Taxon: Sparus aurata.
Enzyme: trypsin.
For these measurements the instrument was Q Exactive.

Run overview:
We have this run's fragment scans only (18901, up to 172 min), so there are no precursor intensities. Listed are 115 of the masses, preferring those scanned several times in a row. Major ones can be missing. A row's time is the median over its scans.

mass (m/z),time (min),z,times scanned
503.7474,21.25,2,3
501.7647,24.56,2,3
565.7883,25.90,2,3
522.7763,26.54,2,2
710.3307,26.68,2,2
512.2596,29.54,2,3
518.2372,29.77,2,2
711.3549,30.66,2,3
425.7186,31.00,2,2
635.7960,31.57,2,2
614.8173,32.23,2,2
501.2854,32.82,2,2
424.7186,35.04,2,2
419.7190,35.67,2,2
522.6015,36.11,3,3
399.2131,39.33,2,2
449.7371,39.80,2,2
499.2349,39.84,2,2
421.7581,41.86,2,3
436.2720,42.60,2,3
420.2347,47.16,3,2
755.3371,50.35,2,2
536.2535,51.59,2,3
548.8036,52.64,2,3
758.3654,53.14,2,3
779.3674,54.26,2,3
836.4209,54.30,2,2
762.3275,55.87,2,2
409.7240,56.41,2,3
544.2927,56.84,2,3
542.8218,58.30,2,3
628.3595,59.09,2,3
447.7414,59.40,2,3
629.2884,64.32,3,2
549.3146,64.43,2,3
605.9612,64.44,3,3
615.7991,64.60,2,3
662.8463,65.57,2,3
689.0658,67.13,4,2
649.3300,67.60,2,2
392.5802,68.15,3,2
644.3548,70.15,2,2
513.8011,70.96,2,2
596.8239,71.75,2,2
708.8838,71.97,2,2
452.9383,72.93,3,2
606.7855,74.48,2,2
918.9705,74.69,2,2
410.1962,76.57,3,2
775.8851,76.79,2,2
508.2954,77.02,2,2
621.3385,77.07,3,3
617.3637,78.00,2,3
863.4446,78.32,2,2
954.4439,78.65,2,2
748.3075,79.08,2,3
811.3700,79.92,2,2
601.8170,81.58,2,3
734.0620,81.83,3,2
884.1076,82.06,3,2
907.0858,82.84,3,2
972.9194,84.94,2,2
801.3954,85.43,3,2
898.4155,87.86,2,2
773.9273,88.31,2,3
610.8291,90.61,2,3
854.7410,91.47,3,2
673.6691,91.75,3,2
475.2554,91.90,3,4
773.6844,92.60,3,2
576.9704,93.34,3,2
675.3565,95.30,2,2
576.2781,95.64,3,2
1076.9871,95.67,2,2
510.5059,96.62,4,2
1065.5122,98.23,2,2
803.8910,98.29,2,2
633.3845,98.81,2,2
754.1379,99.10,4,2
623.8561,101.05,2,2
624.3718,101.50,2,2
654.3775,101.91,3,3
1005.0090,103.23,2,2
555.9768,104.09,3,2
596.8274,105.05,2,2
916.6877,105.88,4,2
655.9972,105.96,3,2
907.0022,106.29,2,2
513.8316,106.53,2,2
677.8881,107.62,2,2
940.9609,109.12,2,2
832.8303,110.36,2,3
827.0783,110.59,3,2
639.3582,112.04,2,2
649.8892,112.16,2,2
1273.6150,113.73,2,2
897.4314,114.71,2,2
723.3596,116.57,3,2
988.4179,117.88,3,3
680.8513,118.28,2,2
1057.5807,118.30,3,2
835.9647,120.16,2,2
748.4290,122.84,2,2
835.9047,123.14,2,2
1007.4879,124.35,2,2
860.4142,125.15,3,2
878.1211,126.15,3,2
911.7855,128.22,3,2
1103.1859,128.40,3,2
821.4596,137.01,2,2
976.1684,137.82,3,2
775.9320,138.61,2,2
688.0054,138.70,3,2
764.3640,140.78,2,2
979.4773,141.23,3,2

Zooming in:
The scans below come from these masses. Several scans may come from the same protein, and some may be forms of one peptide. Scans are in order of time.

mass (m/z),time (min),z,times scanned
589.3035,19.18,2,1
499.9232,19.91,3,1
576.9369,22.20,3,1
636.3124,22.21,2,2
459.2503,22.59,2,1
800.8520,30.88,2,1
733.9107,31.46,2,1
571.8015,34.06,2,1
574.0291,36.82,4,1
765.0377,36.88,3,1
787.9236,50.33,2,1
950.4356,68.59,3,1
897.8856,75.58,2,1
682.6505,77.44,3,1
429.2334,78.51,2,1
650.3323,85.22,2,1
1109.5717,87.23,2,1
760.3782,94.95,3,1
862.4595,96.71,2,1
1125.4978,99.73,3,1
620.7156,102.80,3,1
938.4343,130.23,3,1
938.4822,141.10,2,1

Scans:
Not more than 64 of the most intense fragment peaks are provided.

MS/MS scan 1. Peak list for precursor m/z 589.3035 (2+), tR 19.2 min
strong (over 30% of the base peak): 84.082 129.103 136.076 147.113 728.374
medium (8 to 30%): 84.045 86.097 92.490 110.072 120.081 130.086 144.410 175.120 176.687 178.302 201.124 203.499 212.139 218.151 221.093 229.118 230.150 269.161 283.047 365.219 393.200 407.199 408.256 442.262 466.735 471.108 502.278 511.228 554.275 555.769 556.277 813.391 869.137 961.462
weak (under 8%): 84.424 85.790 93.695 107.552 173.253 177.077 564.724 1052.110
Putative IDs:
* YGTKPEHFAK, 99%
Source protein: Sterol carrier protein 2 (SCP2, A0A671V0N2)
Peak assignments: {"y(1)-18": 129.10, "y(6)": 728.37, "imm(K-17)": 84.08, "y(1)": 147.11, "imm(Y)": 136.08, "imm(H)": 110.07, "imm(F)": 120.08, "y(2)": 218.15, "imm(E-18)": 84.05, "int(TK)": 230.15, "b(2)": 221.09, "y(3)": 365.22, "y(1)-17": 130.09, "b(7)": 813.39, "y(4)": 502.28, "y(2)-17": 201.12, "b(7)^2": 407.20, "int(TK-18)": 212.14, "int(PEHF)": 511.23}

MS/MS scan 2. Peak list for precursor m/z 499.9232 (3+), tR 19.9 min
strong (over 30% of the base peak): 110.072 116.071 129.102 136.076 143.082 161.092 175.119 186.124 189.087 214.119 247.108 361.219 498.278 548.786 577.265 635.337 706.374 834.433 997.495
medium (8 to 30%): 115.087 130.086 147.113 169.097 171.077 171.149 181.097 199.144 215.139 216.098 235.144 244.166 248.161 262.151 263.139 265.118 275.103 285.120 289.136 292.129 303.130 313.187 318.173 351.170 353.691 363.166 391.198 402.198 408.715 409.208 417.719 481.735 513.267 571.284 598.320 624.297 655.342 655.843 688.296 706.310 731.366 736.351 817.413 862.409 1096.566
Putative IDs:
* STNVVYQAHHVSR, 99%
Source protein: 3'-phosphoadenosine 5'-phosphosulfate synthase 2a (PAPSS2, A0A671WQR6)
Peak assignments: {"y(6)": 706.37, "imm(Y)": 136.08, "int(NV-28)": 186.12, "y(4)": 498.28, "y(9)^2": 548.79, "y(5)": 635.34, "imm(H)": 110.07, "a(2)": 161.09, "y(8)": 997.50, "int(NV)": 214.12, "y(7)": 834.43, "b(2)": 189.09, "y(1)": 175.12, "y(3)": 361.22, "b(2)-18": 171.08, "y(2)": 262.15, "int(YQ)": 292.13, "y(9)": 1096.57, "int(VY-28)": 235.14, "b(3)": 303.13, "int(NVV)": 313.19, "y(10)^2": 598.32, "y(7)-18^2": 408.72, "y(7)-17^2": 409.21, "y(11)^2 iso1": 655.84, "y(11)^2": 655.34, "b(3)-18": 285.12, "y(5)^2": 318.17, "y(6)^2": 353.69, "int(TN)": 216.10, "int(VV-28)": 171.15, "int(VYQ)": 391.20, "y(7)-17": 817.41, "b(4)": 402.20, "y(7)^2": 417.72, "int(VY)": 263.14, "int(YQA)": 363.17, "int(VV)": 199.14}

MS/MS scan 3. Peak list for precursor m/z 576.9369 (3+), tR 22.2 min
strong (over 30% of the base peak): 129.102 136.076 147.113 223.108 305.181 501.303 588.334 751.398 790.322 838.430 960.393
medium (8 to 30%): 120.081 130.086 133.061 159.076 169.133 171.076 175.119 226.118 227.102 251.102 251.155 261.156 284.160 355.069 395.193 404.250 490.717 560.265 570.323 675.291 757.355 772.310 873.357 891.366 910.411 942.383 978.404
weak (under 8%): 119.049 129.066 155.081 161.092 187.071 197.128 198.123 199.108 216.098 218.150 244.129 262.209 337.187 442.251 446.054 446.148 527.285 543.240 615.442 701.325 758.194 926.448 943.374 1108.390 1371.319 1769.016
Putative IDs:
* KTSNEDDTSYSPVSAK, 99%
Source protein: a variant or close relative of Lysosome membrane protein 2-like (LOC115592573, A0A671V3F1)
Peak assignments: {"imm(Y)": 136.08, "y(5)": 501.30, "y(6)": 588.33, "y(1)-18": 129.10, "y(7)": 751.40, "y(3)": 305.18, "y(8)": 838.43, "b(7)": 790.32, "y(1)": 147.11, "int(SY-28)": 223.11, "b(9)-18": 960.39, "b(8)": 891.37, "y(1)-17": 130.09, "b(8)-18": 873.36, "int(SY)": 251.10, "y(5)^2": 251.16, "b(9)": 978.40, "int(PV-28)": 169.13, "y(4)": 404.25, "b(7)-18": 772.31, "int(SPV)": 284.16, "b(5)": 560.27, "int(SA)": 159.08, "y(6)-18": 570.32, "b(6)": 675.29, "int(PV)": 197.13, "y(2)": 218.15, "int(SNED)": 446.15, "b(5)-17": 543.24}

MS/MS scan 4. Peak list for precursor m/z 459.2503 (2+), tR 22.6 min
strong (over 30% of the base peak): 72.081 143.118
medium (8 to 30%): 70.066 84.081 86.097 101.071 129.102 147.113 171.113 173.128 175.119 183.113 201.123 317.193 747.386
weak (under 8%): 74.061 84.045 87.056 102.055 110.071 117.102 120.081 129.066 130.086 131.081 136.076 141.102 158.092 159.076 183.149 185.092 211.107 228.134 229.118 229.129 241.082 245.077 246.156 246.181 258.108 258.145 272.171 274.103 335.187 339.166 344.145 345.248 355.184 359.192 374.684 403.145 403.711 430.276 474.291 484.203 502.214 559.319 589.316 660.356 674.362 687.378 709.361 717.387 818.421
Putative IDs:
* VASADEVVK, 99%
Source protein: Triokinase/FMN cyclase (TKFC, A0A671VJH6)
Peak assignments: {"imm(V)": 72.08, "a(2)": 143.12, "int(EV-28)": 201.12, "b(2)": 171.11, "y(1)-18": 129.10, "imm(K-17)": 84.08, "y(1)": 147.11, "y(7)": 747.39, "y(2)": 246.18, "imm(E-18)": 84.05, "y(1)-17": 130.09, "int(EV-18)": 211.11, "int(EV)": 229.12, "int(DEV)": 344.15, "int(SADE)": 403.15, "imm(E)": 102.06, "y(4)": 474.29, "int(AS)": 159.08, "y(8)": 818.42, "y(3)": 345.25, "int(AS-28)": 131.08, "y(5)": 589.32, "int(SAD)": 274.10, "b(3)": 258.15, "y(6)": 660.36, "int(DE)": 245.08}

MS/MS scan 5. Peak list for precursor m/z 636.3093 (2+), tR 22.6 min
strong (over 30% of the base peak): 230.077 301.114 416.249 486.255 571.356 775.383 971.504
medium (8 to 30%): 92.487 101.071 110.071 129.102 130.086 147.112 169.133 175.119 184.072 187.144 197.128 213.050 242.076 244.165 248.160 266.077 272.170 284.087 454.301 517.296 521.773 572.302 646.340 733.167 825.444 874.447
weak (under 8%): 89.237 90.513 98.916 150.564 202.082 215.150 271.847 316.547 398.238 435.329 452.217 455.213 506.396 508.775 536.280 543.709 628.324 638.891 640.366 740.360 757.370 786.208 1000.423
Putative IDs:
* NDAPVEETPATK, 99%
Source protein: Splicing factor 3A subunit 1 (SF3A1, A0A671UT06)
Peak assignments: {"b(2)": 230.08, "y(4)": 416.25, "y(9)": 971.50, "b(3)": 301.11, "y(9)^2": 486.26, "y(7)": 775.38, "b(3)-17": 284.09, "int(PV-28)": 169.13, "y(1)-18": 129.10, "y(8)": 874.45, "int(PV)": 197.13, "y(1)": 147.11, "b(2)-17": 213.05, "y(6)": 646.34, "y(2)": 248.16, "y(1)-17": 130.09, "y(5)": 517.30, "y(10)^2": 521.77, "y(6)-18": 628.32, "y(4)-18": 398.24, "int(PVEE)": 455.21, "a(2)": 202.08, "y(7)-18": 757.37}

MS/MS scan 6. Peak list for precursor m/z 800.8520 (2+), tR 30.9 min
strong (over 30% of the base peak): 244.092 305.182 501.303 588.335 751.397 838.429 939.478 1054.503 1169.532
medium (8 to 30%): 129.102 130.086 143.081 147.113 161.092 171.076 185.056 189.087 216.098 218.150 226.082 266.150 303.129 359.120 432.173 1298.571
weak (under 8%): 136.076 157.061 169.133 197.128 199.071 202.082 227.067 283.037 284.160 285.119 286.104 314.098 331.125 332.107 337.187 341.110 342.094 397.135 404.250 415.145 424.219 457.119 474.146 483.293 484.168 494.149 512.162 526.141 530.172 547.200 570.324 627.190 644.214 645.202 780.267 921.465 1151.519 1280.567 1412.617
Relative to scan 3, this peptide measures about 128.10 Da lighter. The peaks in common include that scan's y(1), y(2), y(3), y(4), y(5), y(6), y(7) and y(8). Shifted by that mass: that scan's b(5) to 432.17 (b(4) here), b(6) to 547.20 (b(5) here).
Putative IDs:
* TSNEDDTSYSPVSAK, 99%
Source protein: Lysosome membrane protein 2-like (LOC115592573, A0A671V3F1)
Peak assignments: {"y(5)": 501.30, "y(8)": 838.43, "y(6)": 588.34, "y(11)": 1169.53, "y(3)": 305.18, "y(9)": 939.48, "y(10)": 1054.50, "y(7)": 751.40, "int(NE)": 244.09, "b(2)": 189.09, "y(1)": 147.11, "int(NE-18)": 226.08, "int(NE-28)": 216.10, "y(12)": 1298.57, "y(2)": 218.15, "a(2)": 161.09, "y(1)-18": 129.10, "b(3)": 303.13, "int(NED)": 359.12, "b(2)-18": 171.08, "b(4)": 432.17, "y(1)-17": 130.09, "int(SPV-18)": 266.15, "int(NEDD)": 474.15, "int(SNE)": 331.13, "b(3)-18": 285.12, "int(PV)": 197.13, "int(DDT-18)": 314.10, "int(PV-28)": 169.13, "int(SN)": 202.08, "y(5)-18": 483.29, "int(SPV)": 284.16, "int(NED-18)": 341.11, "y(9)-18": 921.47, "y(4)": 404.25, "y(13)": 1412.62, "b(5)-17": 530.17, "y(6)-18": 570.32, "b(4)-17": 415.15, "b(3)-17": 286.10, "y(11)-18": 1151.52, "b(5)": 547.20, "y(12)-18": 1280.57, "imm(Y)": 136.08, "b(6)-18": 644.21, "int(DDT)": 332.11, "b(6)-17": 645.20}

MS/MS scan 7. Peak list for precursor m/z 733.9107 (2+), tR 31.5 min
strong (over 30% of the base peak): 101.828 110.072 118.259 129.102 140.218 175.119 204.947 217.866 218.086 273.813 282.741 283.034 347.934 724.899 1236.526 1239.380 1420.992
Putative IDs: no confident match

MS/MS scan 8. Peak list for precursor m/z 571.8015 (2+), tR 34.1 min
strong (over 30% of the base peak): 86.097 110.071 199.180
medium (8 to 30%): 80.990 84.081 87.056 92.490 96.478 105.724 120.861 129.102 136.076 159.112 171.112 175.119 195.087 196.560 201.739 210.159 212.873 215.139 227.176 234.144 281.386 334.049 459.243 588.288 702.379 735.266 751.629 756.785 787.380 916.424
Putative IDs:
* LLEAQEHFR, 99%
Source protein: Spectrin alpha chain, non-erythrocytic 1 (SPTAN1, A0A671Y1K4)
Peak assignments: {"imm(L/I)": 86.10, "imm(H)": 110.07, "a(2)": 199.18, "y(7)": 916.42, "y(1)": 175.12, "y(6)": 787.38, "b(2)": 227.18, "y(3)": 459.24, "y(4)": 588.29}

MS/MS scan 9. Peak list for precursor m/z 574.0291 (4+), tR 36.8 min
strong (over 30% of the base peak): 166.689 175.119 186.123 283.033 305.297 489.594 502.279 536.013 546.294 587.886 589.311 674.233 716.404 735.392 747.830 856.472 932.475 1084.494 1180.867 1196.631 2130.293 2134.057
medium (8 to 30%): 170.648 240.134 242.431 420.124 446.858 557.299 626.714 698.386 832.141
Putative IDs:
* AASTRPQDEQHSEGPLSPVMR, 90%
Source protein: Triokinase/FMN cyclase (TKFC, A0A671VJH6)
Peak assignments: {"y(4)": 502.28, "y(5)": 589.31, "y(1)": 175.12, "y(8)": 856.47, "b(14)^2": 747.83, "b(10)": 1084.49}

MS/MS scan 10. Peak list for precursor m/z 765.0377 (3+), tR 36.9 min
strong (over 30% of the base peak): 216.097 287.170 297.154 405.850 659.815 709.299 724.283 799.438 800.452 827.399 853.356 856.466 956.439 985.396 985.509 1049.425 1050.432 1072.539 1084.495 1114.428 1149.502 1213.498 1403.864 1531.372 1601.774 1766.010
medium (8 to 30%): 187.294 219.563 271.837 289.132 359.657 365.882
Putative IDs:
* AASTRPQDEQHSEGPLSPVMR, 90%
Source protein: Triokinase/FMN cyclase (TKFC, A0A671VJH6)
Peak assignments: {"y(8)": 856.47, "b(10)": 1084.50, "y(10)": 1072.54, "y(9)": 985.51, "b(9)": 956.44, "b(8)": 827.40, "y(7)": 799.44, "y(2)-17": 289.13}

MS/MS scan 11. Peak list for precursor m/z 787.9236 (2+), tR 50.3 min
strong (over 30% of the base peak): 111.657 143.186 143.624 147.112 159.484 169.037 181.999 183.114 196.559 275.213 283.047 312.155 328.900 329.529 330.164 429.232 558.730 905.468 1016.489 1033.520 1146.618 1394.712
Putative IDs:
* LSEVIQTNQNLTSK, 90%
Source protein: Extended synaptotagmin 1 (ESYT1, A0A671VN36)
Peak assignments: {"y(8)": 905.47, "y(9)": 1033.52, "b(3)": 330.16, "b(3)-18": 312.16, "y(10)": 1146.62, "b(4)": 429.23, "y(9)-17": 1016.49, "b(2)-18": 183.11, "y(1)": 147.11}

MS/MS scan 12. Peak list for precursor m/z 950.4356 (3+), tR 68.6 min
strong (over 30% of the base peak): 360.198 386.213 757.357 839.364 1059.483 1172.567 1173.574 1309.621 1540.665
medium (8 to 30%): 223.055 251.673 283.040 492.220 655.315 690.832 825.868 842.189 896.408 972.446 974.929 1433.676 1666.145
Putative IDs:
* GRYDDDSSFAQLNAHLSSQPGGADANR, 90%
Source protein: Glucose-6-phosphate 1-dehydrogenase (G6PD, A0A671XWC8)
Peak assignments: {"y(8)": 757.36, "y(11)": 1059.48, "b(14)": 1540.67, "y(3)": 360.20, "y(12) iso1": 1173.57, "b(15)^2": 839.36, "y(13)": 1309.62, "y(12)": 1172.57, "b(4)": 492.22, "y(10)": 972.45, "y(14)^2": 690.83, "y(13)^2": 655.32}

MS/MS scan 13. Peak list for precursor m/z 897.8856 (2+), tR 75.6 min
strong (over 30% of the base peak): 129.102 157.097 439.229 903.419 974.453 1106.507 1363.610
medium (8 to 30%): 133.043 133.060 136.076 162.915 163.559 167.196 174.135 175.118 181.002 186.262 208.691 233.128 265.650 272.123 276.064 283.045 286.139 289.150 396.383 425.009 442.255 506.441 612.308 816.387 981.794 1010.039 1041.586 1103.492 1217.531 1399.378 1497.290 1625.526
Putative IDs:
* GVDC[Carbamidomethyl]PYEASYVDTYR, 99%
Source protein: Amine oxidase (AOC3, A0A671UNM2)
Peak assignments: {"y(11)": 1363.61, "y(8)": 974.45, "y(7)": 903.42, "a(2)": 129.10, "y(3)": 439.23, "b(2)": 157.10, "y(9)": 1103.49, "b(3)": 272.12, "y(6)": 816.39, "y(1)": 175.12, "int(DC[Carbamidomethyl])": 276.06, "imm(Y)": 136.08, "imm(C(cam))": 133.04}

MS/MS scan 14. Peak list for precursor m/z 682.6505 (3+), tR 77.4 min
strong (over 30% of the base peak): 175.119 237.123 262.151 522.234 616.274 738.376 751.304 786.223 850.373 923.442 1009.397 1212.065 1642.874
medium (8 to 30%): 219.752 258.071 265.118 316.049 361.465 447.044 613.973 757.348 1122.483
Putative IDs:
* SDTVVHVWIGGGSNDEMSR, 90%
Source protein: Beta-hexosaminidase (HEXB, A0A671W1G9)
Peak assignments: {"y(10)": 1009.40, "b(7)": 738.38, "y(4)": 522.23, "y(1)": 175.12, "y(6)": 751.30, "y(2)": 262.15, "y(11)": 1122.48}

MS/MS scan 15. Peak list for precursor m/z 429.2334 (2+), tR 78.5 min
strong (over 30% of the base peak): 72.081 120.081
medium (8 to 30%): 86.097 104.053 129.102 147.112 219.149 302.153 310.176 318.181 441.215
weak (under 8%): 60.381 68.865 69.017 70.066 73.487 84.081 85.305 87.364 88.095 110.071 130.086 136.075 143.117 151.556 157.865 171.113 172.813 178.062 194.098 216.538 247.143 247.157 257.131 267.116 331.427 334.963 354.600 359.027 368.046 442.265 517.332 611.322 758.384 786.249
Putative IDs:
* VFGLMYK, 99%
Source protein: Lysosome membrane protein 2-like (LOC115592573, A0A671V3F1)
Peak assignments: {"imm(V)": 72.08, "imm(F)": 120.08, "a(2)": 219.15, "y(2)": 310.18, "imm(L/I)": 86.10, "imm(M)": 104.05, "y(1)": 147.11, "int(FGL)": 318.18, "y(1)-18": 129.10, "y(3)": 441.22, "int(GLM)": 302.15, "y(5)": 611.32, "imm(K-17)": 84.08, "y(6)": 758.38, "y(1)-17": 130.09, "int(GL)": 171.11, "imm(Y)": 136.08, "b(2)": 247.14, "int(GL-28)": 143.12}

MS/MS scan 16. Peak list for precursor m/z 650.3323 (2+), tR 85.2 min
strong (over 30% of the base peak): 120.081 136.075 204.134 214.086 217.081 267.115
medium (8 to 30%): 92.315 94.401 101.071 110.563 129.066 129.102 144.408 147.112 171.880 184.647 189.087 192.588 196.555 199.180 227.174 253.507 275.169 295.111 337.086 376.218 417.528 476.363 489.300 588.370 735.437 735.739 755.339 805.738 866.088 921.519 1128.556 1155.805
Putative IDs:
* TDYGQFVLTAGK, 99%
Source protein: Calreticulin (CALR, A0A671VE88)
Peak assignments: {"imm(Y)": 136.08, "b(2)": 217.08, "imm(F)": 120.08, "y(2)": 204.13, "y(7)": 735.44, "y(5)": 489.30, "y(1)-18": 129.10, "y(4)": 376.22, "y(1)": 147.11, "imm(Q)": 101.07, "a(2)": 189.09, "int(AG)": 129.07, "y(6)": 588.37, "y(3)": 275.17}

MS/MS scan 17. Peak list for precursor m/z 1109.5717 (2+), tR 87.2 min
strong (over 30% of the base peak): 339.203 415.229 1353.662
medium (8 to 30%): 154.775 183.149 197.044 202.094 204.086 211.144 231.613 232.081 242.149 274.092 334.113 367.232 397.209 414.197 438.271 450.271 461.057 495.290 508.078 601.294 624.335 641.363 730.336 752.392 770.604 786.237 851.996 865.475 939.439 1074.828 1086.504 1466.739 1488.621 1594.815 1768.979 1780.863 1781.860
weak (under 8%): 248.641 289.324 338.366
Putative IDs:
* PIQVGEQLPAVEVQEGEPGNK, 99%
Source protein: Peroxiredoxin-5 (PRDX5, G0T336)
Peak assignments: {"y(13)": 1353.66, "b(3)": 339.20, "y(4)": 415.23, "a(2)": 183.15, "y(6)": 601.29, "b(8)": 865.48, "y(17) iso1": 1781.86, "b(4)": 438.27, "b(2)": 211.14, "y(14)": 1466.74, "y(17)": 1780.86, "b(6)": 624.34, "b(7)": 752.39, "y(7)": 730.34, "y(10)": 1086.50, "int(QVGE)": 414.20, "int(PAVE)": 397.21, "int(IQ)": 242.15, "y(15)": 1594.82, "b(5)": 495.29}

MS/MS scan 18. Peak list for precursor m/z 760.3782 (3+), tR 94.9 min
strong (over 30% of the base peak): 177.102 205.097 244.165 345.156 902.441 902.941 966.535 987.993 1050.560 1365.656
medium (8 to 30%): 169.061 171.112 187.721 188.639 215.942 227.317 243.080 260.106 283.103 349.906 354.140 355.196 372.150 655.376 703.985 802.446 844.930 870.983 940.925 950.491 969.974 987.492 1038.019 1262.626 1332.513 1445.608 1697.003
Putative IDs:
* GFTGIDSNYERPEEPDLVLK, 60%
* another sequence or form, 40%
Source protein: 3'-phosphoadenosine 5'-phosphosulfate synthase 2a (PAPSS2, A0A671WQR6), if the peptide is right
Peak assignments: {"a(2)": 177.10, "y(15)^2 iso1": 902.94, "y(15)^2": 902.44, "y(17)^2 iso1": 987.99, "b(4)-18": 345.16, "b(2)": 205.10, "y(14)^2": 844.93, "y(18)^2": 1038.02, "y(17)^2": 987.49}

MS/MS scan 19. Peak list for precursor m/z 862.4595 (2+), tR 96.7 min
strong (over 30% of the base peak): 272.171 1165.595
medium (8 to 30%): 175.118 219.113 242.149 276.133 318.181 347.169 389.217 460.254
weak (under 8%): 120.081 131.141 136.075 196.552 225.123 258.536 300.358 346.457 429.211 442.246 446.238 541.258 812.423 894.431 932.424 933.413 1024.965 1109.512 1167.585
Putative IDs:
* IQFAVPANAPTNLDPR, 90%
Source protein: Protein phosphatase 1 regulatory subunit 1B (PPP1R1B, A0A671XFV1)
Peak assignments: {"y(2)": 272.17, "y(11)": 1165.60, "b(2)": 242.15, "b(3)": 389.22, "y(1)": 175.12, "int(QFA)": 347.17, "int(FAV)": 318.18, "int(FA)": 219.11, "b(4)": 460.25, "int(QF)": 276.13, "int(QFAV)": 446.24, "int(PTNLD)": 541.26, "b(2)-17": 225.12, "y(7)": 812.42, "imm(F)": 120.08, "b(4)-18": 442.25}

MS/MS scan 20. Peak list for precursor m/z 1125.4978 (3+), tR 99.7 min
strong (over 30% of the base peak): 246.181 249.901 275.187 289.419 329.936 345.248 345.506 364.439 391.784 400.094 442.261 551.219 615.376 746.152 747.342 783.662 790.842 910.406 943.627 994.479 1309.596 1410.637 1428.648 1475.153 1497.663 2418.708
Putative IDs:
* DHPSNPVYTTSLDSESFSTDAEDQQDYVVK, 90%
Source protein: RAD50-interacting protein 1 (RINT1, A0A671WGS5)
Peak assignments: {"y(8)": 994.48, "y(13)": 1497.66, "b(7)": 747.34, "y(12)": 1410.64, "y(11)": 1309.60, "b(5)": 551.22, "b(8)": 910.41, "y(3)": 345.25, "y(2)": 246.18}

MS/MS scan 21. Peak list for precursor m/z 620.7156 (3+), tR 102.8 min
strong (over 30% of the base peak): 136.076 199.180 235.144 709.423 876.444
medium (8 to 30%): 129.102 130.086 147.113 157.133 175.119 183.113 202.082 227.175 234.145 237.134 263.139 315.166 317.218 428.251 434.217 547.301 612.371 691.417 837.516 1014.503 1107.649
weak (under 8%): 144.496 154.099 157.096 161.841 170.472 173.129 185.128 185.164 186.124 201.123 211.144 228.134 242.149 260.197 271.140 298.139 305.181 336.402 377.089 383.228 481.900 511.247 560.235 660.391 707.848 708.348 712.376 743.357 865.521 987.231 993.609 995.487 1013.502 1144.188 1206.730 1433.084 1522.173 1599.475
Putative IDs:
* LLSNLLVNGVKPPPLASK, 99%
Source protein: Arginine--tRNA ligase, cytoplasmic (RARS1, A0A671U902)
Peak assignments: {"y(7)": 709.42, "a(2)": 199.18, "int(LSN)": 315.17, "y(1)-18": 129.10, "y(1)-17": 130.09, "y(2)": 234.15, "y(1)": 147.11, "b(2)": 227.18, "y(11)": 1107.65, "y(7)-18": 691.42, "y(6)": 612.37, "y(8)": 837.52, "b(4)": 428.25, "int(VNG)": 271.14, "y(4)-17^2": 201.12, "y(10)": 993.61, "y(17)-17^2": 865.52, "y(3)": 305.18}

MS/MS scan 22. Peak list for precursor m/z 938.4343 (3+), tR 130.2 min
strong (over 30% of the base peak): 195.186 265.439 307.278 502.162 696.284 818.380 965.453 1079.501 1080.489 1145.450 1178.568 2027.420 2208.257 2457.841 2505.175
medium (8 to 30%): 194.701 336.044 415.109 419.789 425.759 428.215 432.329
Putative IDs:
* C[Pyro-carbamidomethyl]KDDEYTHLYTLIVNPDNTYEVK, 35%
* another sequence or form, 65%
Source protein: Calreticulin (CALR, A0A671VE88), if the peptide is right
Peak assignments: {"y(8)": 965.45, "y(9)": 1079.50, "b(11)-18^2": 696.28, "y(10)": 1178.57, "b(9)": 1145.45, "b(13)^2": 818.38, "b(4)": 502.16}

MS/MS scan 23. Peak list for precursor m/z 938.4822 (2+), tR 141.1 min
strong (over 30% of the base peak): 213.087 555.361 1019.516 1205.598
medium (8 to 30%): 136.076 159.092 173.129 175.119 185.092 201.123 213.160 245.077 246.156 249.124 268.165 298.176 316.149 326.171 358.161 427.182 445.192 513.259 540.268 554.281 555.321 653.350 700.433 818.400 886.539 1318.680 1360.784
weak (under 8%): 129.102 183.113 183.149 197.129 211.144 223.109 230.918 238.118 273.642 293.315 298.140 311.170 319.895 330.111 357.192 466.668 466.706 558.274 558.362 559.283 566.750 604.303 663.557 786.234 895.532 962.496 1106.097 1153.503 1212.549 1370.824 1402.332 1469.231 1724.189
Putative IDs:
* TVDELLWGYEDPVLAR, 99%
Source protein: Lysosome membrane protein 2-like (LOC115592573, A0A671V3F1)
Peak assignments: {"y(9)": 1019.52, "y(5)": 555.36, "y(10)": 1205.60, "int(DP)": 213.09, "int(DEL)": 358.16, "y(11)": 1318.68, "y(1)": 175.12, "a(2)": 173.13, "b(2)": 201.12, "int(DE)": 245.08, "b(3)": 316.15, "imm(Y)": 136.08, "b(5)-18": 540.27, "int(DP-28)": 185.09, "imm(W)": 159.09, "b(4)": 445.19, "b(4)-18": 427.18, "b(6)-18": 653.35, "int(VL)": 213.16, "y(2)": 246.16, "b(3)-18": 298.14, "y(8)": 962.50, "b(5)": 558.27, "b(2)-18": 183.11, "int(LWG)": 357.19, "int(PV)": 197.13}

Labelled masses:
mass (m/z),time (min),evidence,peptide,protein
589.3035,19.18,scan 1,YGTKPEHFAK,SCP2
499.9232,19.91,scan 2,STNVVYQAHHVSR,PAPSS2
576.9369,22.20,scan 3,KTSNEDDTSYSPVSAK,a variant or close relative of Lysosome membrane protein 2-like (A0A671V3F1)
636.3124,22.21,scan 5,NDAPVEETPATK,SF3A1
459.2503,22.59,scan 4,VASADEVVK,TKFC
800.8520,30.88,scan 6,TSNEDDTSYSPVSAK,Lysosome membrane protein 2-like (A0A671V3F1)
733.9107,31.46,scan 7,unlabelled,-
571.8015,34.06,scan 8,LLEAQEHFR,SPTAN1
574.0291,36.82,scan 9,AASTRPQDEQHSEGPLSPVMR,TKFC
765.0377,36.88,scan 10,AASTRPQDEQHSEGPLSPVMR,TKFC
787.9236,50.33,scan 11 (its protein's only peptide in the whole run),LSEVIQTNQNLTSK,ESYT1 (rests on one peptide)
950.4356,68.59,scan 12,GRYDDDSSFAQLNAHLSSQPGGADANR,G6PD
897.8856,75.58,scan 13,GVDC[Carbamidomethyl]PYEASYVDTYR,AOC3
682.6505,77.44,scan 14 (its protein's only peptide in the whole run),SDTVVHVWIGGGSNDEMSR,HEXB (rests on one peptide)
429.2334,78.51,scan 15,VFGLMYK,Lysosome membrane protein 2-like (A0A671V3F1)
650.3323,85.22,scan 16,TDYGQFVLTAGK,CALR
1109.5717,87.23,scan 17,PIQVGEQLPAVEVQEGEPGNK,PRDX5
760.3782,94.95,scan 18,GFTGIDSNYERPEEPDLVLK (uncertain),"PAPSS2, if the peptide is right"
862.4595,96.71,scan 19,IQFAVPANAPTNLDPR,PPP1R1B
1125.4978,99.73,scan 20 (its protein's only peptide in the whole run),DHPSNPVYTTSLDSESFSTDAEDQQDYVVK,RINT1 (rests on one peptide)
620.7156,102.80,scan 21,LLSNLLVNGVKPPPLASK,RARS1
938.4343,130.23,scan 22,C[Pyro-carbamidomethyl]KDDEYTHLYTLIVNPDNTYEVK (only a guess),"CALR, if the peptide is right"
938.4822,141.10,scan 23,TVDELLWGYEDPVLAR,Lysosome membrane protein 2-like (A0A671V3F1)

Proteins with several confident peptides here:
- Scans 3, 6, 15 and 23: 4 peptides of Lysosome membrane protein 2-like (LOC115592573, A0A671V3F1) or of its close relatives.
- Scans 4, 9 and 10: 2 peptides of Triokinase/FMN cyclase (TKFC, A0A671VJH6). These scans cover residues 232-240 and 356-376 of its 583 residues.